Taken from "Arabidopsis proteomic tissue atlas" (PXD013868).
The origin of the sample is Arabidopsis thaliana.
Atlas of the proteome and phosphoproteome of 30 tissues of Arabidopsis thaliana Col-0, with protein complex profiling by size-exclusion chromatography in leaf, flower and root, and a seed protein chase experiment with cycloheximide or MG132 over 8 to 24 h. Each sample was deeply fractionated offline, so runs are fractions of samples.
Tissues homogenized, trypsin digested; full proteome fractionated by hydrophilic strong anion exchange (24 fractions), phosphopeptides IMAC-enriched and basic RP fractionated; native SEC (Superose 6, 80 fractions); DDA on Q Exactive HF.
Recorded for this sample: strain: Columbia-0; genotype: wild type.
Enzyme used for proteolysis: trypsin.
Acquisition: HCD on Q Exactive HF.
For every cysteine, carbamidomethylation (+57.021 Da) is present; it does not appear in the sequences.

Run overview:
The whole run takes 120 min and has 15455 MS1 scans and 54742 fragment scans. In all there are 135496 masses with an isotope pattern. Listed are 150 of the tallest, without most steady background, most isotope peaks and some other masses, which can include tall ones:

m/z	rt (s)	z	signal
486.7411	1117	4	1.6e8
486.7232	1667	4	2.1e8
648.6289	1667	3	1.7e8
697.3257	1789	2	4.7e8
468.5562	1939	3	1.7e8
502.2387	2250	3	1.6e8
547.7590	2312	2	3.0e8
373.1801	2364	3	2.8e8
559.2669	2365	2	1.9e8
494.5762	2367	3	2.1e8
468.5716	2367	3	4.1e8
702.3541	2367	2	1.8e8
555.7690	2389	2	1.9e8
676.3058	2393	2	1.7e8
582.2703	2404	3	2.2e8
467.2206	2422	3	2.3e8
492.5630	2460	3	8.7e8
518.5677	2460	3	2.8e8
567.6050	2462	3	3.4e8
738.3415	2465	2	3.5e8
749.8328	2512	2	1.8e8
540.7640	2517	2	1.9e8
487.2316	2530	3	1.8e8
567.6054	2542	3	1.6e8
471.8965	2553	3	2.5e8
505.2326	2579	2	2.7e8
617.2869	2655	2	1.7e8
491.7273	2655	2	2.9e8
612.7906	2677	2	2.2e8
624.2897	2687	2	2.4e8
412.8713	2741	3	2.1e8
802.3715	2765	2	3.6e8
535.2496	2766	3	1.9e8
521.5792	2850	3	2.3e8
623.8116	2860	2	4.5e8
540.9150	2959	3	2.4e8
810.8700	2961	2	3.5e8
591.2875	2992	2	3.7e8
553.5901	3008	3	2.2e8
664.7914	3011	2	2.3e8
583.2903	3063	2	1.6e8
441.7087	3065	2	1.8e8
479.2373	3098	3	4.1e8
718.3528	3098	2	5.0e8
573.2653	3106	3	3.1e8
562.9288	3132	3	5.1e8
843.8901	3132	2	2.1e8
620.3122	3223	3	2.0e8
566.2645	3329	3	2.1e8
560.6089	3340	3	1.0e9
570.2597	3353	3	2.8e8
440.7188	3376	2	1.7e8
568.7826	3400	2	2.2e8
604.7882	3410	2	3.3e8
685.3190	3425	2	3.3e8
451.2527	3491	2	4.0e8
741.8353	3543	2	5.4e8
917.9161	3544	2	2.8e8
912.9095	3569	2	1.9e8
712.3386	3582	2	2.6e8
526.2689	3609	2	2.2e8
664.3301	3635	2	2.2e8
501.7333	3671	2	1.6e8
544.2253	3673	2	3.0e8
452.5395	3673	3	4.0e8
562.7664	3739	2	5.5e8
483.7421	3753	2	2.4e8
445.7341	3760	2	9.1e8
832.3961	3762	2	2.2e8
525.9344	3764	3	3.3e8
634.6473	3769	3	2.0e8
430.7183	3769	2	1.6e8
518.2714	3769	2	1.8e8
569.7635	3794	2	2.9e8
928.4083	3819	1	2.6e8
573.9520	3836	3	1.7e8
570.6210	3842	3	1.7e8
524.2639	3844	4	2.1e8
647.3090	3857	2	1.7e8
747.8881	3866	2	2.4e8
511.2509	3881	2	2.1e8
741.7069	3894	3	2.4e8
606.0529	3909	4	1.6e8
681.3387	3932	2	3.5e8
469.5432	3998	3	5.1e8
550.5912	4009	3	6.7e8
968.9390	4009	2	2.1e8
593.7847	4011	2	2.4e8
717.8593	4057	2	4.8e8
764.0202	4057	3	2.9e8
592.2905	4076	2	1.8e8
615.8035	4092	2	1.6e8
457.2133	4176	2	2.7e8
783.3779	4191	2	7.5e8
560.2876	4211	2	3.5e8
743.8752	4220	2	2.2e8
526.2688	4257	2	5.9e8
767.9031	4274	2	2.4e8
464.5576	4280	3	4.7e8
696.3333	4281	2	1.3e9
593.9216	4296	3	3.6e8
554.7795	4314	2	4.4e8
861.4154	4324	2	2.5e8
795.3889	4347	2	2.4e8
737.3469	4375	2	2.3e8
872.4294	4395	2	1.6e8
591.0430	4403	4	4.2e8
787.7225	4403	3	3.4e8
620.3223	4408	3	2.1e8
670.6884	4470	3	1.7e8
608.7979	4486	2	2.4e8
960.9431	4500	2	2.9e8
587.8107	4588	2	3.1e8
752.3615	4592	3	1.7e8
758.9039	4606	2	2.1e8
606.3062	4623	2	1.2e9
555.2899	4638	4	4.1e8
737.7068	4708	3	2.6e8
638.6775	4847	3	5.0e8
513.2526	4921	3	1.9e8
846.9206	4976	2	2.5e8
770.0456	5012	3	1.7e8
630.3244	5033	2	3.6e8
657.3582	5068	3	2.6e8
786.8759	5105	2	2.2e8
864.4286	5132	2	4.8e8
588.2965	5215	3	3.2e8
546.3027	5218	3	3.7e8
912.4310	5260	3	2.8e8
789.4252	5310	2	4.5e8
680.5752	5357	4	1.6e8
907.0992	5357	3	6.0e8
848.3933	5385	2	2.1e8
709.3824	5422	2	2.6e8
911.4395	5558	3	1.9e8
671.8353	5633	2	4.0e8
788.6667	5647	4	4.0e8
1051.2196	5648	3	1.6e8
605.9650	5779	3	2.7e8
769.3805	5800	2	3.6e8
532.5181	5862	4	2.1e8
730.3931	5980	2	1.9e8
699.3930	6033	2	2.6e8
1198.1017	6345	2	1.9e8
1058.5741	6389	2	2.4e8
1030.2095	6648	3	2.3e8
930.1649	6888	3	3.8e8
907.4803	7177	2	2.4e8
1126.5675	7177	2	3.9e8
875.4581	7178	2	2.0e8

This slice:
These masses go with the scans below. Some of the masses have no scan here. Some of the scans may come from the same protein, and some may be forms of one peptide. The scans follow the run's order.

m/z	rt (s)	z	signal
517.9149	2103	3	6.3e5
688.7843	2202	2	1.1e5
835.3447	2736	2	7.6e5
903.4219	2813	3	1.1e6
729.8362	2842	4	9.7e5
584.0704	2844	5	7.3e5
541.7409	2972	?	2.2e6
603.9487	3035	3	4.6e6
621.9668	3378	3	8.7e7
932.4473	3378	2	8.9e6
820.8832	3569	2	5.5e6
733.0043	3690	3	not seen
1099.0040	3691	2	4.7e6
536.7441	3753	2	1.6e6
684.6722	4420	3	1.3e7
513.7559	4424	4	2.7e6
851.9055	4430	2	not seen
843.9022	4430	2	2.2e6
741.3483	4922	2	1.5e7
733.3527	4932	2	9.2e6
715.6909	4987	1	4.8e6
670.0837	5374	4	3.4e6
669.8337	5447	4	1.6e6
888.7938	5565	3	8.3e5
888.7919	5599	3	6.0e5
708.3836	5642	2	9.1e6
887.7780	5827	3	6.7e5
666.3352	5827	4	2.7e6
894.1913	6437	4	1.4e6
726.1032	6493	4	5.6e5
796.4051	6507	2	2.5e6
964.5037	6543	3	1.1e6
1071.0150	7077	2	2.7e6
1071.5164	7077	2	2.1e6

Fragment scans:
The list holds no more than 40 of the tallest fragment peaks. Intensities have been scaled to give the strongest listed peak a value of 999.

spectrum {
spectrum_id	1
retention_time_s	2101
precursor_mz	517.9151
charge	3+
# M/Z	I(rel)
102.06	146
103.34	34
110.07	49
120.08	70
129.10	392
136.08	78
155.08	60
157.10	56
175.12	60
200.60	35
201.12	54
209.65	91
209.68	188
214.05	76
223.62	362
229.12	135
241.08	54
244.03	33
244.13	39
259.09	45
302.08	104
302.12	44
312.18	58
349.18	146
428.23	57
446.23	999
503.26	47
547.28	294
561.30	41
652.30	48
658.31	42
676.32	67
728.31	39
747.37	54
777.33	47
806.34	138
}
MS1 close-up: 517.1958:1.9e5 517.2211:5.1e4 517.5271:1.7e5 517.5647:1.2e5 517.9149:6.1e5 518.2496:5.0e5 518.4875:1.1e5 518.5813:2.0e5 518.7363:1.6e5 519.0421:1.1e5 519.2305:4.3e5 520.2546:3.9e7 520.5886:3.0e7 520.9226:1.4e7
Peptide: LDKFGGEEETPSSR
Confidence: almost certain, 99%
From: Thiohydroximate-O-sulfate sulfur/sulfate-lyase (nitrile-forming) NSP1 (NSP1, Q9SDM9) (or a close relative)
Matched peaks: E immonium at 102.06; F immonium at 120.08; y1 at 175.12; a2 at 201.12; y4 2+ at 223.62; b2 at 229.12; internal-EE-H2O at 241.08; b4-NH3 2+ at 244.13; internal-EE at 259.09; y3 at 349.18; y4-H2O at 428.23; y4 at 446.23; y5 at 547.28; b5 at 561.30; y6-H2O at 658.31; y6 at 676.32; b7 at 747.37

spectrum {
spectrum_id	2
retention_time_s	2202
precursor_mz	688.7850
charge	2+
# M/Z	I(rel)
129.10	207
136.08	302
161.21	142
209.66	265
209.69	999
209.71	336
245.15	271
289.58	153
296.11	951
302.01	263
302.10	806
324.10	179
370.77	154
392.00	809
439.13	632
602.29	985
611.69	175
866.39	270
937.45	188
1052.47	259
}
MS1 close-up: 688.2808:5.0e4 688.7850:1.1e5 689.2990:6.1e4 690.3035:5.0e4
Peptide: CYDATYPSENR selected as M+1
Confidence: highly likely, 90%
From: Protein virilizer homolog (VIR, F4J8G7)
Matched peaks: Y immonium at 136.08; a2 at 296.11; b2 at 324.10; b3 at 439.13; y5 at 602.29; y7 at 866.39; y8 at 937.45; y9 at 1052.47

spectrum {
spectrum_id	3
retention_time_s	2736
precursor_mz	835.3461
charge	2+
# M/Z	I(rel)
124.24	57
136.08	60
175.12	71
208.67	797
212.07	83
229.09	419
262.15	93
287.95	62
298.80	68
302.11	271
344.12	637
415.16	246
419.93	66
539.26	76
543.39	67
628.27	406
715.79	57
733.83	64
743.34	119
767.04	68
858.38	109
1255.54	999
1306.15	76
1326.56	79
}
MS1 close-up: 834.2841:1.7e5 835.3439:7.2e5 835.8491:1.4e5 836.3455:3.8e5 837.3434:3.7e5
Peptide: not identified

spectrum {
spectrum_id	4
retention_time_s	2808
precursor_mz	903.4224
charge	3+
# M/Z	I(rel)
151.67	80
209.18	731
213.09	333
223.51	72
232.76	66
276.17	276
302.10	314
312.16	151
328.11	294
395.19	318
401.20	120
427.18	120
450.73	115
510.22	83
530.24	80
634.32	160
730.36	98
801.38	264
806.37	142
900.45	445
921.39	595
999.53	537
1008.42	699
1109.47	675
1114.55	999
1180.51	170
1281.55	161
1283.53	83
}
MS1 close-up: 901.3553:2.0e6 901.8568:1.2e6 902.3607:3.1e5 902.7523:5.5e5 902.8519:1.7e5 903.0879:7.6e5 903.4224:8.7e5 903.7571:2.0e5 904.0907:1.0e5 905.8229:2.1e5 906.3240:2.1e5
Peptide: RQSTQEAVVDPDVTATSN(deam)GDASAETR selected as M+2
Confidence: highly likely, 90%
From: Ribonuclease TUDOR 2 (TSN2, Q9FLT0)
Matched peaks: internal-DP at 213.09; y2 at 276.17; internal-VDP at 312.16; internal-DPD at 328.11; b7 2+ at 401.20; internal-VDPD at 427.18; b8 2+ at 450.73; y6 at 634.32; b6 at 730.36; b7 at 801.38; y8 at 806.37; b8 at 900.45; y9 at 921.39; b9 at 999.53; y10 at 1008.42; y11 at 1109.47; b10 at 1114.55; y12 at 1180.51; y13 at 1281.55

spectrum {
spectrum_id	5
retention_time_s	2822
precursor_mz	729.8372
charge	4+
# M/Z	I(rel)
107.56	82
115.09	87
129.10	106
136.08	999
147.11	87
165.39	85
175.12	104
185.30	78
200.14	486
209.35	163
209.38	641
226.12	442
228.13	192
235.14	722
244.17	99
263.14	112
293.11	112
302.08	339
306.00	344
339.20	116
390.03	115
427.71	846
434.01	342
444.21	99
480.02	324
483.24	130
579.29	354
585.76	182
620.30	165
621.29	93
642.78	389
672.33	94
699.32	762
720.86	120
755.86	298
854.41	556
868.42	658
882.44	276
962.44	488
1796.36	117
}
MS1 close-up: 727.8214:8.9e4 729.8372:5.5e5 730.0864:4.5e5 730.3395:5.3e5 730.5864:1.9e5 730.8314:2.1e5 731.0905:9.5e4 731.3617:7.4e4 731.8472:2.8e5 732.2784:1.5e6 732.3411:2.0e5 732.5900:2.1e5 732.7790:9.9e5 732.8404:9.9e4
Peptide: INSETASGEYEPQIINGSGDPHHHGGGR
Confidence: highly likely, 90%
From: Geranyl geranyl reductase 2 (T10C21.70, Q9SUH4)
Matched peaks: Y immonium at 136.08; y1 at 175.12; a2 at 200.14; internal-PQ at 226.12; b2 at 228.13; internal-EY at 293.11; internal-PQI at 339.20; y8 2+ at 427.71; b4 at 444.21; y5 at 483.24; y17 3+ at 579.29; y12 2+ at 585.76; y6 at 620.30; y13 2+ at 642.78; y14 2+ at 699.32; y15 2+ at 755.86; y8 at 854.41; y17 2+ at 868.42

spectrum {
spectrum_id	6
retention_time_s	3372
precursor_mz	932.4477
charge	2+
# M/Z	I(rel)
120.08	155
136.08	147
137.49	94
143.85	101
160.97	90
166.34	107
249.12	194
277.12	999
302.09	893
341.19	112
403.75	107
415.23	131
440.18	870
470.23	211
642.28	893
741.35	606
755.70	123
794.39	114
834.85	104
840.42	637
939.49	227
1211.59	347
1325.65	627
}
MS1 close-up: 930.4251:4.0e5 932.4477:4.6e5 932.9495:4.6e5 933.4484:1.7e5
Peptide: FEYVNGSQVVVGDEHGK
Confidence: almost certain, 99%
From: Thiohydroximate-O-sulfate sulfur/sulfate-lyase (nitrile-forming) NSP1 (NSP1, Q9SDM9) (or a close relative)
Matched peaks: F immonium at 120.08; Y immonium at 136.08; a2 at 249.12; b2 at 277.12; y3 at 341.19; b3 at 440.18; y4 at 470.23; y6 at 642.28; y7 at 741.35; y15 2+ at 794.39; y8 at 840.42; y9 at 939.49; y12 at 1211.59; y13 at 1325.65

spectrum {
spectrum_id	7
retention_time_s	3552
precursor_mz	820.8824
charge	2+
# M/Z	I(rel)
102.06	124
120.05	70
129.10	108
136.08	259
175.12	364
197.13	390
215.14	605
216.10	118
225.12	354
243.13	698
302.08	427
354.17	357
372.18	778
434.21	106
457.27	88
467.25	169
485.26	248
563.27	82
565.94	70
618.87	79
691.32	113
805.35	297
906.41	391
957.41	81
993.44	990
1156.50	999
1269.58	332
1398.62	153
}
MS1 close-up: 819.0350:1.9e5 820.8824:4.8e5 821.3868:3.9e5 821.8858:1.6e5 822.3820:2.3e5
Peptide: EIELYSTNQECVR
Confidence: almost certain, 99%
From: Ras-related protein RABC2a (RABC2A, O49841)
Matched peaks: a1 at 102.06; Y immonium at 136.08; y1 at 175.12; a2 at 215.14; internal-TN at 216.10; b2-H2O at 225.12; b2 at 243.13; b3-H2O at 354.17; b3 at 372.18; y3 at 434.21; a4 at 457.27; b4-H2O at 467.25; b4 at 485.26; y4 at 563.27; y5 at 691.32; y6 at 805.35; y7 at 906.41; y8 at 993.44; y9 at 1156.50; y10 at 1269.58; y11 at 1398.62

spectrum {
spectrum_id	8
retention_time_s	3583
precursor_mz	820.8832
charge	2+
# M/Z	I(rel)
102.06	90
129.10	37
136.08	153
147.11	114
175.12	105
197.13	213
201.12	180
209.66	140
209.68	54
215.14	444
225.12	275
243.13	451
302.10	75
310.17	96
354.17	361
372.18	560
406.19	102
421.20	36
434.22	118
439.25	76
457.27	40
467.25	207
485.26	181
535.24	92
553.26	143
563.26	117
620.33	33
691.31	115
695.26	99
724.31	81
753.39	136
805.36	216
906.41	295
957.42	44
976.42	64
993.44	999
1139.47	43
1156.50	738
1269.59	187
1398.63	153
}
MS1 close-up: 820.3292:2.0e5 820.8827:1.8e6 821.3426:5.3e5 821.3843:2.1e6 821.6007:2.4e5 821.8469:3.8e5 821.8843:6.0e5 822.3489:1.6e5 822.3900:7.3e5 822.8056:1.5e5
The same precursor as scan 7. Recurring here: that scan's y4, y5, y6, y7, y8, y9, y10 and y11.
Peptide: EIELYSTNQECVR
Confidence: almost certain, 99%
From: Ras-related protein RABC2a (RABC2A, O49841)
Matched peaks: a1 at 102.06; Y immonium at 136.08; y1 at 175.12; a2 at 215.14; b2-H2O at 225.12; b2 at 243.13; b3-H2O at 354.17; b3 at 372.18; internal-ELY at 406.19; y3 at 434.22; a4 at 457.27; b4-H2O at 467.25; b4 at 485.26; y4 at 563.26; y5 at 691.31; y6 at 805.36; y7 at 906.41; y8-NH3 at 976.42; y8 at 993.44; y9-NH3 at 1139.47; y9 at 1156.50; y10 at 1269.59; y11 at 1398.63

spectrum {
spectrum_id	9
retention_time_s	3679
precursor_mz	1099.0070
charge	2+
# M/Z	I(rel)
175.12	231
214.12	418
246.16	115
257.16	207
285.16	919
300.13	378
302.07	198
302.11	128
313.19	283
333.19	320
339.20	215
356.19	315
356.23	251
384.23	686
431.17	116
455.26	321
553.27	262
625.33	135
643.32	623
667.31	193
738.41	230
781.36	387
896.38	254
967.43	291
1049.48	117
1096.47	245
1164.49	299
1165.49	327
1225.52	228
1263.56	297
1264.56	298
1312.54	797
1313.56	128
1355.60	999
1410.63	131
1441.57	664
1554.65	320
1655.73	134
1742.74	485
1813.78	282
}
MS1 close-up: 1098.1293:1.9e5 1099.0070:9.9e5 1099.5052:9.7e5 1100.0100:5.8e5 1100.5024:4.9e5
Peptide: AAAAVASTLESEEADNGGGYSAR
Confidence: almost certain, 99%
From: Mitogen-activated protein kinase 8 (MPK8, Q9LM33)
Matched peaks: y1 at 175.12; b3 at 214.12; y2 at 246.16; a4 at 257.16; b4 at 285.16; internal-AAAV at 313.19; y3 at 333.19; b5 at 384.23; b6 at 455.26; y5 at 553.27; b8-H2O at 625.33; y7 at 667.31; b9-H2O at 738.41; y8 at 781.36; y9 at 896.38; y10 at 967.43; y11 at 1096.47; y12 at 1225.52; y13 at 1312.54; y14 at 1441.57; y15 at 1554.65; y16 at 1655.73; y17 at 1742.74; y18 at 1813.78

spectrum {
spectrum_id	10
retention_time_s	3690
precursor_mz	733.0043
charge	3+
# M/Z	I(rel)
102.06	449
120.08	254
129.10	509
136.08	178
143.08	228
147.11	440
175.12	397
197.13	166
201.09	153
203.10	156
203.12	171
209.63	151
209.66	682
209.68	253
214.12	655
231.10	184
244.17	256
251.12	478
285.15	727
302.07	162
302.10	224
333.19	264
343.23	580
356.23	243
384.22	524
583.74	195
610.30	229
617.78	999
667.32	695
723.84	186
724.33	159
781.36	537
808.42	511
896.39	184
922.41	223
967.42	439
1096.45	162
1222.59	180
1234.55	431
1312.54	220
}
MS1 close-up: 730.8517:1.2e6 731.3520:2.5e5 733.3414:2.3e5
Same neutral mass as scan 9, in a different charge state and at about the same time. Shared peaks include scan 9's y1, y3, y7, y8, y9, y10, y11 and y13.
Peptide: AAAAVASTLESEEADNGGGYSAR
Confidence: almost certain, 99%
From: Mitogen-activated protein kinase 8 (MPK8, Q9LM33)
Matched peaks: E immonium at 102.06; Y immonium at 136.08; b2 at 143.08; y1 at 175.12; b3 at 214.12; b4 at 285.15; y3 at 333.19; a5 at 356.23; b5 at 384.22; y6 at 610.30; y7 at 667.32; y8 at 781.36; y9 at 896.39; y10 at 967.42; y11 at 1096.45; y13 at 1312.54

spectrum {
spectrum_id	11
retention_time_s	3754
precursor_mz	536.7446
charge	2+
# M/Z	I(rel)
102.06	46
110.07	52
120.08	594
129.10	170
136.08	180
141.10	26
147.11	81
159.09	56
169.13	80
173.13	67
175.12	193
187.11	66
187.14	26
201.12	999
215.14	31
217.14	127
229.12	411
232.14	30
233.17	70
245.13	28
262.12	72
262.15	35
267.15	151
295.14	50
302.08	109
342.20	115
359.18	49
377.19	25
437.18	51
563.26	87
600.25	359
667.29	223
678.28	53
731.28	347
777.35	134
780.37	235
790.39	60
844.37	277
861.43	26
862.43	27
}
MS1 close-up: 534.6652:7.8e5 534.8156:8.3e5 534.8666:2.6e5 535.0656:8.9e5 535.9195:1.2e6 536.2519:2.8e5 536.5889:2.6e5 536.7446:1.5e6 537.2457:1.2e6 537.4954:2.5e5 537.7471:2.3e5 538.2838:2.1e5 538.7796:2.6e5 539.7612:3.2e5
Peptide: DILMYM(ox)DR
Confidence: almost certain, 99%
From: Cullin-3A (CUL3A, Q9ZVH4) (or a close relative)
Matched peaks: Y immonium at 136.08; y1 at 175.12; a2 at 201.12; internal-LM-CO at 217.14; b2 at 229.12; internal-LM at 245.13; b3 at 342.20; y3 at 437.18; y4 at 600.25; y5-CH4SO at 667.29; y5 at 731.28; y6-CH4SO at 780.37; y6 at 844.37

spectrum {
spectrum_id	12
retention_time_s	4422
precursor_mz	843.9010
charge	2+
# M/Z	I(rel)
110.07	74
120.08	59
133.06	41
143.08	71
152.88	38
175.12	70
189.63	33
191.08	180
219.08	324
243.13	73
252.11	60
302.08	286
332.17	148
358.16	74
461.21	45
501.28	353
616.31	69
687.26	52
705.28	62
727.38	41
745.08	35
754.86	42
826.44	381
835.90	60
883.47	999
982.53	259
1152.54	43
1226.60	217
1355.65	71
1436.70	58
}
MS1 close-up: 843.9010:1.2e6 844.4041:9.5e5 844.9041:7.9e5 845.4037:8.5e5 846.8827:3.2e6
Peptide: SMLEDEVGPLDGPTAR
Confidence: almost certain, 99%
From: VIN3-like protein 1 (VIL1, Q9LHF5)
Matched peaks: y1 at 175.12; a2 at 191.08; b2 at 219.08; internal-LE at 243.13; b3 at 332.17; internal-LED at 358.16; b4 at 461.21; y5 at 501.28; y6 at 616.31; b6-H2O at 687.26; b6 at 705.28; y8 at 826.44; y9 at 883.47; y10 at 982.53; y12 at 1226.60; y13 at 1355.65

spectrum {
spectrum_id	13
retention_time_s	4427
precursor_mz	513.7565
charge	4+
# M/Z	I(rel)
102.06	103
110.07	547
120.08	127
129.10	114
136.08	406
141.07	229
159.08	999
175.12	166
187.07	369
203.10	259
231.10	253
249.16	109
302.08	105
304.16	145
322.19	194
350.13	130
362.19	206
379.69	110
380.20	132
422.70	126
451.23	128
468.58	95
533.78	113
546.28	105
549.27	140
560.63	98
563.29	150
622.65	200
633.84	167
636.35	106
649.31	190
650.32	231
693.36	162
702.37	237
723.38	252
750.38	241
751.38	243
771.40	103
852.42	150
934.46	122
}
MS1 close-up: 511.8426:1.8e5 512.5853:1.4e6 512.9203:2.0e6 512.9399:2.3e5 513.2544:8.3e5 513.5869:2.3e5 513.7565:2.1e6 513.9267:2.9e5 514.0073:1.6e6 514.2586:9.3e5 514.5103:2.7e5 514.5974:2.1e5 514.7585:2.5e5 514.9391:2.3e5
Peptide: DAGEYLHTVTLESGKEFR
Confidence: almost certain, 99%
From: Ribonuclease TUDOR 2 (TSN2, Q9FLT0)
Matched peaks: E immonium at 102.06; H immonium at 110.07; F immonium at 120.08; Y immonium at 136.08; a2 at 159.08; y1 at 175.12; b2 at 187.07; y2 at 322.19; internal-GEY at 350.13; y6 2+ at 362.19; y3 at 451.23; y12 3+ at 468.58; y9 2+ at 533.78; y14 3+ at 560.63; y16 3+ at 622.65; y11 2+ at 633.84; y5 at 636.35; y12-H2O 2+ at 693.36; y12 2+ at 702.37; y6 at 723.38; y7 at 852.42

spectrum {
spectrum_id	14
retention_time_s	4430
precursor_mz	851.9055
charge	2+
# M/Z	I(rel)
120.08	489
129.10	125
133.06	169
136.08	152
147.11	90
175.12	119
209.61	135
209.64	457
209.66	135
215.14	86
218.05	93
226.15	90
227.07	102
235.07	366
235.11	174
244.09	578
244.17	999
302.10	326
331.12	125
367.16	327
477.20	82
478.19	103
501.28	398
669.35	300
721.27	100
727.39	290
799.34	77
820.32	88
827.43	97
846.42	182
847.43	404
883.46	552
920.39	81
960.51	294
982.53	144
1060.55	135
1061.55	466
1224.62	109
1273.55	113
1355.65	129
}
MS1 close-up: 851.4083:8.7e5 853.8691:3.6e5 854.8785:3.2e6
Compared with scan 12, this peptide measures about 16.01 Da heavier. Recurring here: scan 12's y1, y5, y9, y10 and y13. Shifted by that mass: scan 12's b6 to 721.27.
Peptide: SM(ox)LEDEVGPLDGPTAR
Confidence: highly likely, 90%
From: VIN3-like protein 1 (VIL1, Q9LHF5)
Matched peaks: y1 at 175.12; b2 at 235.07; b4 at 477.20; y5 at 501.28; b6 at 721.27; b7 at 820.32; y9 at 883.46; y10 at 982.53; y13 at 1355.65

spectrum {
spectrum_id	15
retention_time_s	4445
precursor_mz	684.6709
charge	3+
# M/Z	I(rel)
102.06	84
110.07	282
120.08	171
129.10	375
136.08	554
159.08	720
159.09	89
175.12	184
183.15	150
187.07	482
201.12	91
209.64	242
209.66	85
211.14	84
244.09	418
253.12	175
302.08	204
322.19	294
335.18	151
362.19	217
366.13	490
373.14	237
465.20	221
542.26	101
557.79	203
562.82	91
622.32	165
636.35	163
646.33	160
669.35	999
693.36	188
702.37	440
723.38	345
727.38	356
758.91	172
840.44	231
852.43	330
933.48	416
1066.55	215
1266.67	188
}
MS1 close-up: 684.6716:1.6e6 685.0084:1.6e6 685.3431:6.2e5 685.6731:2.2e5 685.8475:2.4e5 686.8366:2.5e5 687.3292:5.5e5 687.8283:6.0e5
The same neutral mass as scan 13, at another charge and at about the same time. Shared peaks include that scan's b2, y1, y2, y5, y6, y6 2+, y7 and y12 2+.
Peptide: DAGEYLHTVTLESGKEFR
Confidence: almost certain, 99%
From: Ribonuclease TUDOR 2 (TSN2, Q9FLT0)
Matched peaks: E immonium at 102.06; H immonium at 110.07; F immonium at 120.08; Y immonium at 136.08; a2 at 159.08; y1 at 175.12; b2 at 187.07; internal-TV at 201.12; b3 at 244.09; y2 at 322.19; y6 2+ at 362.19; b4 at 373.14; y5 at 636.35; y17 3+ at 646.33; y12-H2O 2+ at 693.36; y12 2+ at 702.37; y6 at 723.38; y13 2+ at 758.91; y14 2+ at 840.44; y7 at 852.43; y16 2+ at 933.48; y9 at 1066.55; y11 at 1266.67

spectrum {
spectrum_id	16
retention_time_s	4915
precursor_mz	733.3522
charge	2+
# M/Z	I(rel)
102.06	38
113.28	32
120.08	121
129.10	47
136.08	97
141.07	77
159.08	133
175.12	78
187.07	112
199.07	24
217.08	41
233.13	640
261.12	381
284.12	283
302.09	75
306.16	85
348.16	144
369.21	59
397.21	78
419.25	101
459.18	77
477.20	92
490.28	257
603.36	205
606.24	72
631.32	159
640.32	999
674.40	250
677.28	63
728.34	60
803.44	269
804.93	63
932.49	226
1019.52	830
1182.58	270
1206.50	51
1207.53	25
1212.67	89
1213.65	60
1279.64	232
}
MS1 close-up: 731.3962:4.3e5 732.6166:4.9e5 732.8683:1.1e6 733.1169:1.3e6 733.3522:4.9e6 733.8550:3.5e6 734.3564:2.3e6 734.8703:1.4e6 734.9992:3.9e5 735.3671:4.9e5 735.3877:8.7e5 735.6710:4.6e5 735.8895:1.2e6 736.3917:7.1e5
Peptide: GEPYSEEAIALMR
Confidence: almost certain, 99%
From: Ribonuclease TUDOR 2 (TSN2, Q9FLT0)
Matched peaks: E immonium at 102.06; Y immonium at 136.08; a2 at 159.08; y1 at 175.12; b2 at 187.07; internal-SE-H2O at 199.07; internal-SE at 217.08; internal-PY-CO at 233.13; internal-PY at 261.12; b3 at 284.12; y2 at 306.16; internal-PYS at 348.16; y3 at 419.25; internal-EPYS at 477.20; y4 at 490.28; y5 at 603.36; internal-PYSEE at 606.24; y11-H2O 2+ at 631.32; y11 2+ at 640.32; y6 at 674.40; internal-PYSEEA at 677.28; y7 at 803.44; y8 at 932.49; y9 at 1019.52; y10 at 1182.58; y11 at 1279.64

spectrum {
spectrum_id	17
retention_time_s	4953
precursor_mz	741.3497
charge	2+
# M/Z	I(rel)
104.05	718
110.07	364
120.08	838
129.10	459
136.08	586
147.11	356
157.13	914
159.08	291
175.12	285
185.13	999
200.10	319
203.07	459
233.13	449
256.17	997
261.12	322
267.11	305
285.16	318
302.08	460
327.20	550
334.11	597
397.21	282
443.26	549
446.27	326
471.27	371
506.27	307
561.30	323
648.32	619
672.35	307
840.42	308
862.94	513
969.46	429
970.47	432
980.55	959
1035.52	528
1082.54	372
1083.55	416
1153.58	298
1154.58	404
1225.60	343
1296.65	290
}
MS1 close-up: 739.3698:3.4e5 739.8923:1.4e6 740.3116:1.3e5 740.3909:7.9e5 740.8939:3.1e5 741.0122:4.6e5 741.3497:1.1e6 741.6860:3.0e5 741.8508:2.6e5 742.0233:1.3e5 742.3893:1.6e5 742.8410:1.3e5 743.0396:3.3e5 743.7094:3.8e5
Against scan 16, this peptide measures about 15.99 Da heavier. The peaks in common include that scan's y1. Moved by the same mass, divided by the ion's charge: that scan's y4 to 506.27, y9 to 1035.52, y11 2+ to 648.32.
Peptide: GEPYSEEAIALM(ox)R
Confidence: highly likely, 90%
From: Ribonuclease TUDOR 2 (TSN2, Q9FLT0)
Matched peaks: M immonium at 104.05; Y immonium at 136.08; a2 at 159.08; y1 at 175.12; y4 at 506.27; y11 2+ at 648.32; y9 at 1035.52

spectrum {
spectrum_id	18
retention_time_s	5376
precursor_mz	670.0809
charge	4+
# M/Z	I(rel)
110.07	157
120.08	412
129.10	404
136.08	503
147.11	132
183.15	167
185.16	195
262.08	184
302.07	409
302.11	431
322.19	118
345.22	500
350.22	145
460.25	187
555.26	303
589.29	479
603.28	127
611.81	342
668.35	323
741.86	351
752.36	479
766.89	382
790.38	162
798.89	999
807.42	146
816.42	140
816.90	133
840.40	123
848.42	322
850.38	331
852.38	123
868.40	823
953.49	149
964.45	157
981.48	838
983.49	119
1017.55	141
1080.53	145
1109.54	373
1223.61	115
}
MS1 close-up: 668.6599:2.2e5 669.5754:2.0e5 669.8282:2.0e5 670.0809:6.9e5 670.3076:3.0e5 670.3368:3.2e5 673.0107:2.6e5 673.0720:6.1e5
Peptide: LVHMENSGLVNM(ox)LLNDKYEDLGR selected as M+1
Confidence: almost certain, 98%
From: Cullin-3A (CUL3A, Q9ZVH4)
Matched peaks: H immonium at 110.07; Y immonium at 136.08; a2 at 185.16; internal-NM(ox) at 262.08; y3 at 345.22; b3 at 350.22; y4 at 460.25; y9 2+ at 555.26; y5 at 589.29; y10 2+ at 611.81; y11 2+ at 668.35; y12 2+ at 741.86; y6 at 752.36; y13-CH4SO 2+ at 766.89; y13-NH3 2+ at 790.38; y13 2+ at 798.89; y14-CH4SO 2+ at 816.42; a8 at 840.40; y14 2+ at 848.42; b8-H2O at 850.38; b8 at 868.40; a9 at 953.49; b9-NH3 at 964.45; b9 at 981.48; y9 at 1109.54

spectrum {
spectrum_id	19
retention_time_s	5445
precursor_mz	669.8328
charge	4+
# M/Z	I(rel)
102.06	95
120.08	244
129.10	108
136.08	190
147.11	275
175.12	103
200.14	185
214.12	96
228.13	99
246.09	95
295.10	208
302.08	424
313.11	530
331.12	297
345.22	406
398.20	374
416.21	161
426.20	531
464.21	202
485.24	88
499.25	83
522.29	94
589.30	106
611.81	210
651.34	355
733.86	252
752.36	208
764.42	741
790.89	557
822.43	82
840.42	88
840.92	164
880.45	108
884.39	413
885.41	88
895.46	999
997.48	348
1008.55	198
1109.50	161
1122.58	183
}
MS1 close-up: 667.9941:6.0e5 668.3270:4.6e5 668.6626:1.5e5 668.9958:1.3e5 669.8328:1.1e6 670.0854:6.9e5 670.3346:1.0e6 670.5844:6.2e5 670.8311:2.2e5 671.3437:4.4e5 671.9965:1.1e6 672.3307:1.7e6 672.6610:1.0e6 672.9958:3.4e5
Peptide: LVHM(ox)ENSGLVNMLLNDKYEDLGR
Confidence: highly likely, 90%
From: Cullin-3A (CUL3A, Q9ZVH4)
Matched peaks: E immonium at 102.06; Y immonium at 136.08; y1 at 175.12; internal-ENS-H2O at 313.11; internal-ENS at 331.12; y3 at 345.22; b9 2+ at 499.25; y5 at 589.30; y10 2+ at 611.81; y12 2+ at 733.86; y6 at 752.36; y13 2+ at 790.89; y14 2+ at 840.42; y14 2+ iso1 at 840.92; y7 at 880.45; b8 at 884.39; b9 at 997.48

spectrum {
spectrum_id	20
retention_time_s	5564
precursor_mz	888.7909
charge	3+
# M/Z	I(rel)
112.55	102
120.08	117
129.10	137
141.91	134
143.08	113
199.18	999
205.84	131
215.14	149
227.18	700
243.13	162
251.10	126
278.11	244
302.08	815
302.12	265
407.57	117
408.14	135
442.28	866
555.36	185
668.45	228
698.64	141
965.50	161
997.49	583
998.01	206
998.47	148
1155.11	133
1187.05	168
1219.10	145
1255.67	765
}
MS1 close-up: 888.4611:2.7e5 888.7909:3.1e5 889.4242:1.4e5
Peptide: ILEGSGIGNEEYETM(ox)KDILLPLGR selected as M+1
Confidence: about even, 60%
From: Putative RNA polymerase II subunit B1 CTD phosphatase RPAP2 homolog (At5g26760, F4K1B1), if the peptide is right
Matched peaks: a2 at 199.18; internal-LE-CO at 215.14; b2 at 227.18; internal-LE at 243.13; y4 at 442.28; y5 at 555.36; y6 at 668.45; y17-CH4SO 2+ at 965.50; y17 2+ at 997.49; b18 2+ at 998.47; y22 2+ at 1219.10

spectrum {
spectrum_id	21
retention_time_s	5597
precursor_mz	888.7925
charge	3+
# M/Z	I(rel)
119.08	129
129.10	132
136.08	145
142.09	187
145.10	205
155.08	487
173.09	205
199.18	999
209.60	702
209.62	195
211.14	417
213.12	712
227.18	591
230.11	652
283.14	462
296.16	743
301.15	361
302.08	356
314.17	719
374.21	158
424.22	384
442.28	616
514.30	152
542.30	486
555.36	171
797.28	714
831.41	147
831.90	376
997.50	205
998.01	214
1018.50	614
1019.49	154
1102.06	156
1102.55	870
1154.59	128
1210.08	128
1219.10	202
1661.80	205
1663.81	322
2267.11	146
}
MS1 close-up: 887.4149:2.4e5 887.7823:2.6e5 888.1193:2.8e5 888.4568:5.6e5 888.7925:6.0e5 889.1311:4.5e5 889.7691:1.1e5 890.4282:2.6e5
Peptide: ILEGSGIGNEEYETM(ox)KDILLPLGR selected as M+1
Confidence: about even, 60%
From: Putative RNA polymerase II subunit B1 CTD phosphatase RPAP2 homolog (At5g26760, F4K1B1), if the peptide is right
Matched peaks: Y immonium at 136.08; a2 at 199.18; b2 at 227.18; y4 at 442.28; y5 at 555.36; y17 2+ at 997.50; b20-H2O 2+ at 1102.55; y21 2+ at 1154.59; y22-H2O 2+ at 1210.08; y22 2+ at 1219.10

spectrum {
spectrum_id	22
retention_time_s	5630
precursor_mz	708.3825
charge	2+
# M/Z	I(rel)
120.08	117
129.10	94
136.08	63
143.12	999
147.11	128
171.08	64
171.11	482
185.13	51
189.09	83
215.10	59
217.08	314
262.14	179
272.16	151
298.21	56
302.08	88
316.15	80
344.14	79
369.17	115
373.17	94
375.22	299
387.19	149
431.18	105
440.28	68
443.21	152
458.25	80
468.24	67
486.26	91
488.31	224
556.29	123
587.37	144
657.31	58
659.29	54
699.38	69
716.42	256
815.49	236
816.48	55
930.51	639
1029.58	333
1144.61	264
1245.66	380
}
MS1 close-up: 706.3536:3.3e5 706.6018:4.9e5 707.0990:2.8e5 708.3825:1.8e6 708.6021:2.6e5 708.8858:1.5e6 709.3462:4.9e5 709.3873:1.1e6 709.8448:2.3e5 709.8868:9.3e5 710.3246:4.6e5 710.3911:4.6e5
Peptide: GITDVDVEVILDK
Confidence: almost certain, 99%
From: Cullin-3A (CUL3A, Q9ZVH4)
Matched peaks: y1-H2O at 129.10; a2 at 143.12; y1 at 147.11; b2 at 171.11; internal-TD-CO at 189.09; internal-DV at 215.10; internal-TD at 217.08; y2 at 262.14; b3 at 272.16; internal-TDV at 316.15; internal-DVE at 344.14; b4-H2O at 369.17; y3 at 375.22; b4 at 387.19; internal-TDVD at 431.18; internal-VDVE at 443.21; b5-H2O at 468.24; b5 at 486.26; y4 at 488.31; y5 at 587.37; precursor-H2O 2+ at 699.38; y6 at 716.42; y7 at 815.49; y8 at 930.51; y9 at 1029.58; y10 at 1144.61; y11 at 1245.66

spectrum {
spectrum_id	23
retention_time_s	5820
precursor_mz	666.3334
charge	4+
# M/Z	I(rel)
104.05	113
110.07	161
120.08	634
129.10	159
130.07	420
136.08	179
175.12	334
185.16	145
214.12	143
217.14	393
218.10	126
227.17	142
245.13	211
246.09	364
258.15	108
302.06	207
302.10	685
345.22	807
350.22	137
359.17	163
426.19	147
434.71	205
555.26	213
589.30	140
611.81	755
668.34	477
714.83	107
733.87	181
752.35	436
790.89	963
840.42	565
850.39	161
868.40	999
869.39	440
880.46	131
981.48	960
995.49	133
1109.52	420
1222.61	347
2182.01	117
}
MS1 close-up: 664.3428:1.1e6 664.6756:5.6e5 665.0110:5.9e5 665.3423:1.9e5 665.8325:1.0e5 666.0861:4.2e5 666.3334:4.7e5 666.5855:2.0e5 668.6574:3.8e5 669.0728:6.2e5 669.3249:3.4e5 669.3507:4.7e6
Peptide: LVHMENSGLVNMLLNDKYEDLGR selected as M+2
Confidence: almost certain, 99%
From: Cullin-3A (CUL3A, Q9ZVH4)
Matched peaks: M immonium at 104.05; H immonium at 110.07; Y immonium at 136.08; y1 at 175.12; a2 at 185.16; internal-VN at 214.12; internal-ML-CO at 217.14; internal-NM-CO at 218.10; internal-LL at 227.17; internal-ML at 245.13; internal-NM at 246.09; internal-SGL at 258.15; y3 at 345.22; b3 at 350.22; b8-NH3 2+ at 426.19; b8 2+ at 434.71; y9 2+ at 555.26; y5 at 589.30; y10 2+ at 611.81; y11 2+ at 668.34; y12 2+ at 733.87; y6 at 752.35; y13 2+ at 790.89; y14 2+ at 840.42; b8-H2O at 850.39; b8 at 868.40; y7 at 880.46; b9 at 981.48; y8 at 995.49; y9 at 1109.52; y10 at 1222.61

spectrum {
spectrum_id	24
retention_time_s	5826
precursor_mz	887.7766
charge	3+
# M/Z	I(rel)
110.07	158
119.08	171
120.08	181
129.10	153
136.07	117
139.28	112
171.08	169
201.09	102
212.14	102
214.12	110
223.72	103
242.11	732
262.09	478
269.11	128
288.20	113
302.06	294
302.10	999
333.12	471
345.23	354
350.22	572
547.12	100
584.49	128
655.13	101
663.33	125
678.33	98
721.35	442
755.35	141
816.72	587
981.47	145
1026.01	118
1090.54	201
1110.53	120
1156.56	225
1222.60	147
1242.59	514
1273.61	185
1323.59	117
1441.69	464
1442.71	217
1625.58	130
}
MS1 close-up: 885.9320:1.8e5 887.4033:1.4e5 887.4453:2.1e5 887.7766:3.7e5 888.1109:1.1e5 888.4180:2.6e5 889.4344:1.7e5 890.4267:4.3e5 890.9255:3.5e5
Peptide: LVHMENSGLVNMLLNDKYEDLGR selected as M+1
Confidence: highly likely, 90%
From: Cullin-3A (CUL3A, Q9ZVH4)
Matched peaks: H immonium at 110.07; Y immonium at 136.07; y3 at 345.23; b3 at 350.22; b12 2+ at 663.33; y21 3+ at 816.72; b9 at 981.47; y18 2+ at 1026.01; y19 2+ at 1090.54; y10 at 1222.60

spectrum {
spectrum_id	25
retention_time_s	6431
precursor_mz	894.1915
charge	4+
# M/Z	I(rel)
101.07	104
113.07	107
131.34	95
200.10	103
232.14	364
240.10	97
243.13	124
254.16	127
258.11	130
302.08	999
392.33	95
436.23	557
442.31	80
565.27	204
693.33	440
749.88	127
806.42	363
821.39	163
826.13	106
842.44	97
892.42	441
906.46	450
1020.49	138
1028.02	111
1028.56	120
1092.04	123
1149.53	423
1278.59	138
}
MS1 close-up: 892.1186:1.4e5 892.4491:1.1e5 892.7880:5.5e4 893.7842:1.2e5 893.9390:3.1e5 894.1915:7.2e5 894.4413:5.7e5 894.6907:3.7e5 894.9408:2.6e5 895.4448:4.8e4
Peptide: RPGQQNQDKVSPYIAELEQLEEQAQQEGFGR selected as M+1
Confidence: more likely than not, 80%
Lower-ranked matches: RPGQQNQDKVSPYIAELEQ(deam)LEEQAQQEGFGR (less likely, 10%)
From: Ribonuclease TUDOR 2 (TSN2, Q9FLT0)
Matched peaks under the best match: Q immonium at 101.07; internal-QA at 200.10; y2 at 232.14; internal-EQ-H2O at 240.10; internal-EL at 243.13; b2 at 254.16; internal-EQ at 258.11; y4 at 436.23; y5 at 565.27; y6 at 693.33; b13 2+ at 749.88; b14 2+ at 806.42; y7 at 821.39; y8 at 892.42; b16 2+ at 906.46; y9 at 1020.49; y10 at 1149.53; y11 at 1278.59

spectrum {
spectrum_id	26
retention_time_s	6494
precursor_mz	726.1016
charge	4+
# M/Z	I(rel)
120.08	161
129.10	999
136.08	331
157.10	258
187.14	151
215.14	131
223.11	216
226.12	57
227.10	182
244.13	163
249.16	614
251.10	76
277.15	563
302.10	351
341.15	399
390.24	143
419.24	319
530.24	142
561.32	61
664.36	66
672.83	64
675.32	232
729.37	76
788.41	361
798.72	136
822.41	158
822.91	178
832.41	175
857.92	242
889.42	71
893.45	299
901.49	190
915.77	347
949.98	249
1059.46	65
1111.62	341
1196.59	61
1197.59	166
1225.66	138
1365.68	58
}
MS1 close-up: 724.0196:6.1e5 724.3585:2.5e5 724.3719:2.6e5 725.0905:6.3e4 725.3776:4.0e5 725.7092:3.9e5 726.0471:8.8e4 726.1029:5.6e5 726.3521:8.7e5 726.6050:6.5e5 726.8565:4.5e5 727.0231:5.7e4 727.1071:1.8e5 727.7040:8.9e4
Peptide: GVSYTFGADKVAEFLEKHDMDLICR
Confidence: highly likely, 90%
From: Serine/threonine-protein phosphatase PP1 isozyme 1 (TOPP1, P30366)
Matched peaks: F immonium at 120.08; a2 at 129.10; Y immonium at 136.08; b2 at 157.10; b3-H2O at 226.12; b3 at 244.13; y8 2+ at 530.24; y4 at 561.32; y20 3+ at 798.72; y21 3+ at 832.41; b16 2+ at 857.92; y23 3+ at 915.77; y8 at 1059.46; b12 at 1196.59; y20 2+ at 1197.59

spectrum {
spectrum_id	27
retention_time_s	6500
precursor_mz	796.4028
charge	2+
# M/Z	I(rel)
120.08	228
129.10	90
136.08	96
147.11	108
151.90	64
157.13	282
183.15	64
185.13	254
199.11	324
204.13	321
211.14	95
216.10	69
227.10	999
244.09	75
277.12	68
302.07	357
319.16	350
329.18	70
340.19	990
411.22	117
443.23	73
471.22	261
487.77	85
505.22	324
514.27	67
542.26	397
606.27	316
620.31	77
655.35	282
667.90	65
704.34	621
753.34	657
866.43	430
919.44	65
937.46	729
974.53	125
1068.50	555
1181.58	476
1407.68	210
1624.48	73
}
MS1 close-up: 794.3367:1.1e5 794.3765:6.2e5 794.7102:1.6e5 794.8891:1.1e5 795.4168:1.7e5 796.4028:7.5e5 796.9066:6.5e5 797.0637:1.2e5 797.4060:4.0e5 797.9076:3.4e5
Peptide: no reliable match

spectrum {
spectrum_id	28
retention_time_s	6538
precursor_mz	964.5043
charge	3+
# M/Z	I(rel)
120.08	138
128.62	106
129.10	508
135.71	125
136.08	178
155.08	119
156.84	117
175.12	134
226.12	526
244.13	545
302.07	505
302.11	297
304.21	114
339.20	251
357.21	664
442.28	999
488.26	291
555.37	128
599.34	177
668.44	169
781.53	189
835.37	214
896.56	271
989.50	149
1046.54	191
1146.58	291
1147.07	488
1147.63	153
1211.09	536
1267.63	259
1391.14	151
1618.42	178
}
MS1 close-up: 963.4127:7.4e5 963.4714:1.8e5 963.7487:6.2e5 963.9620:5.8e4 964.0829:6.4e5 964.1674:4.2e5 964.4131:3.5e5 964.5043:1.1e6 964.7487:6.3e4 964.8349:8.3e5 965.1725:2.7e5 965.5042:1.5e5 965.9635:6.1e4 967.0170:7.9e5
Peptide: DKILEGSGIGNEEYETMKDILLPLGR selected as M+1
Confidence: highly likely, 90%
From: Putative RNA polymerase II subunit B1 CTD phosphatase RPAP2 homolog (At5g26760, F4K1B1)
Matched peaks: Y immonium at 136.08; y1 at 175.12; b2-H2O at 226.12; b2 at 244.13; b3-H2O at 339.20; b3 at 357.21; y4 at 442.28; internal-MKDI at 488.26; y5 at 555.37; b5 at 599.34; y6 at 668.44; y7 at 781.53; y8 at 896.56; y17 2+ at 989.50; y21 2+ at 1146.58; y21 2+ iso1 at 1147.07; y22 2+ at 1211.09; y23 2+ at 1267.63

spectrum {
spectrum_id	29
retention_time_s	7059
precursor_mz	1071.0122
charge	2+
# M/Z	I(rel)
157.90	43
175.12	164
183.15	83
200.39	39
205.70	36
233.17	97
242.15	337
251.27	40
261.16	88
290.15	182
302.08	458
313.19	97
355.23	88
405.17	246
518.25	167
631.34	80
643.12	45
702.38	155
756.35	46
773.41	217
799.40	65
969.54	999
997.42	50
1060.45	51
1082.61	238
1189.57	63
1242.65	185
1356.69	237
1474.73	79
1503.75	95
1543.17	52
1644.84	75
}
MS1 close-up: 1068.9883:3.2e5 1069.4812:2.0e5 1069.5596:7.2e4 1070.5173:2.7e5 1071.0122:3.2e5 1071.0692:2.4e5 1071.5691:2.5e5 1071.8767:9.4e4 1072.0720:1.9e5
Peptide: IFTDCFNCLPVAALIDDR selected as M+1
Confidence: almost certain, 99%
From: Serine/threonine-protein phosphatase PP1 isozyme 1 (TOPP1, P30366)
Matched peaks: y1 at 175.12; a2 at 233.17; b2 at 261.16; y2 at 290.15; internal-VAAL at 355.23; y3 at 405.17; y4 at 518.25; y5 at 631.34; y6 at 702.38; y7 at 773.41; y9 at 969.54; y10 at 1082.61; y11 at 1242.65; y12 at 1356.69; y13 at 1503.75

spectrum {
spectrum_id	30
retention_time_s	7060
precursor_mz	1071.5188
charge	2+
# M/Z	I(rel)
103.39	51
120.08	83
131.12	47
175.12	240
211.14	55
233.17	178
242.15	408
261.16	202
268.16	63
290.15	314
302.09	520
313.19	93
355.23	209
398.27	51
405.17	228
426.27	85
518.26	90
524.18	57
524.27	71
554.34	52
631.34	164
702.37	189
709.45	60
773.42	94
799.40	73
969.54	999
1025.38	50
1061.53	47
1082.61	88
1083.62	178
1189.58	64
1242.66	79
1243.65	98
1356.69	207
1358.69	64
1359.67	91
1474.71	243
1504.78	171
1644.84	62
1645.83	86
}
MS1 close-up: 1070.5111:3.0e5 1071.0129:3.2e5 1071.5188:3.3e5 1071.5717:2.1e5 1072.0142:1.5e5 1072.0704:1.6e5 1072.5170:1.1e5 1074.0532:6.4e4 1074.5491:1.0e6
Peptide: IFTDCFNCLPVAALIDDR selected as M+2
Confidence: almost certain, 99%
From: Serine/threonine-protein phosphatase PP1 isozyme 1 (TOPP1, P30366)
Matched peaks: F immonium at 120.08; y1 at 175.12; internal-LP at 211.14; a2 at 233.17; internal-VAA at 242.15; b2 at 261.16; internal-PVA at 268.16; y2 at 290.15; internal-VAAL at 355.23; y3 at 405.17; y4 at 518.26; internal-FTDC at 524.18; y5 at 631.34; y6 at 702.37; y7 at 773.42; y9 at 969.54; precursor-H2O 2+ at 1061.53; y10 at 1082.61; y10 iso1 at 1083.62; y11 at 1242.66; y11 iso1 at 1243.65; y12 at 1356.69

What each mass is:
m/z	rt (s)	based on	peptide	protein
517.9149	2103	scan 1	LDKFGGEEETPSSR	NSP1 (or a close relative)
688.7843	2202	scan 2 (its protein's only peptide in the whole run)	CYDATYPSENR selected as M+1	VIR (rests on one peptide)
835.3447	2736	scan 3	unknown	-
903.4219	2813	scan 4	RQSTQEAVVDPDVTATSN(deam)GDASAETR selected as M+2	TSN2
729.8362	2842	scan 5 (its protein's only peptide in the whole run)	INSETASGEYEPQIINGSGDPHHHGGGR	T10C21.70 (rests on one peptide)
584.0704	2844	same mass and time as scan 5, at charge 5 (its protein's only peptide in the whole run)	INSETASGEYEPQIINGSGDPHHHGGGR	T10C21.70 (rests on one peptide)
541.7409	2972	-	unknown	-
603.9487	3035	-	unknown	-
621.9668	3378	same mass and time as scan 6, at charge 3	FEYVNGSQVVVGDEHGK	NSP1 (or a close relative)
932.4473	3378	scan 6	FEYVNGSQVVVGDEHGK	NSP1 (or a close relative)
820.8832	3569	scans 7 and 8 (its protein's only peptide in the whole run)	EIELYSTNQECVR	RABC2A (rests on one peptide)
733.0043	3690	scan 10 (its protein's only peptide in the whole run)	AAAAVASTLESEEADNGGGYSAR	MPK8 (rests on one peptide)
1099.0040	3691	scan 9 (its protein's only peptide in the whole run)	AAAAVASTLESEEADNGGGYSAR	MPK8 (rests on one peptide)
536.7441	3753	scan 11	DILMYM(ox)DR	CUL3A (or a close relative)
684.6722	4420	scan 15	DAGEYLHTVTLESGKEFR	TSN2
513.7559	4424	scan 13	DAGEYLHTVTLESGKEFR	TSN2
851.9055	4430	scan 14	SM(ox)LEDEVGPLDGPTAR	VIL1
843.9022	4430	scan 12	SMLEDEVGPLDGPTAR	VIL1
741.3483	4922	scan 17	GEPYSEEAIALM(ox)R	TSN2
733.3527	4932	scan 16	GEPYSEEAIALMR	TSN2
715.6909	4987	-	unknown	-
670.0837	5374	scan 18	LVHMENSGLVNM(ox)LLNDKYEDLGR selected as M+1	CUL3A
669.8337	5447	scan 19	LVHM(ox)ENSGLVNMLLNDKYEDLGR	CUL3A
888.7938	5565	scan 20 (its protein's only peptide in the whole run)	ILEGSGIGNEEYETM(ox)KDILLPLGR selected as M+1 (uncertain)	At5g26760, if the peptide is right (rests on one peptide)
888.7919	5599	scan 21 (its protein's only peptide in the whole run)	ILEGSGIGNEEYETM(ox)KDILLPLGR selected as M+1 (uncertain)	At5g26760, if the peptide is right (rests on one peptide)
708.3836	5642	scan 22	GITDVDVEVILDK	CUL3A
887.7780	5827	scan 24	LVHMENSGLVNMLLNDKYEDLGR selected as M+1	CUL3A
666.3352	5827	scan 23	LVHMENSGLVNMLLNDKYEDLGR selected as M+2	CUL3A
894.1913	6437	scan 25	RPGQQNQDKVSPYIAELEQLEEQAQQEGFGR selected as M+1 (uncertain)	TSN2
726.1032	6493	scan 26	GVSYTFGADKVAEFLEKHDMDLICR	TOPP1
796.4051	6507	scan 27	unknown	-
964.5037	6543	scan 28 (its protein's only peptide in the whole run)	DKILEGSGIGNEEYETMKDILLPLGR selected as M+1	At5g26760 (rests on one peptide)
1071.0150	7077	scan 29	IFTDCFNCLPVAALIDDR selected as M+1	TOPP1
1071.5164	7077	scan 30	IFTDCFNCLPVAALIDDR selected as M+2	TOPP1

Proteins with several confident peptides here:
- Scans 1 and 6: 2 peptides of Thiohydroximate-O-sulfate sulfur/sulfate-lyase (nitrile-forming) NSP1 (NSP1, Q9SDM9). These scans cover residues 41-57 and 417-430 of its 470 residues. Each could also come from a close relative.
- Scans 4, 13, 15, 16, 17 and 25: 4 peptides of Ribonuclease TUDOR 2 (TSN2, Q9FLT0). These scans cover residues 120-150, 229-254, 621-633 and 867-884 of its 985 residues.
- Scans 11, 18, 19, 22, 23 and 24: 3 peptides of Cullin-3A (CUL3A, Q9ZVH4). These scans cover residues 115-122, 267-289 and 393-405 of its 732 residues. 1 of the peptides could also come from a close relative.
- Scans 26, 29 and 30: 2 peptides of Serine/threonine-protein phosphatase PP1 isozyme 1 (TOPP1, P30366). These scans cover residues 164-181 and 234-258 of its 318 residues.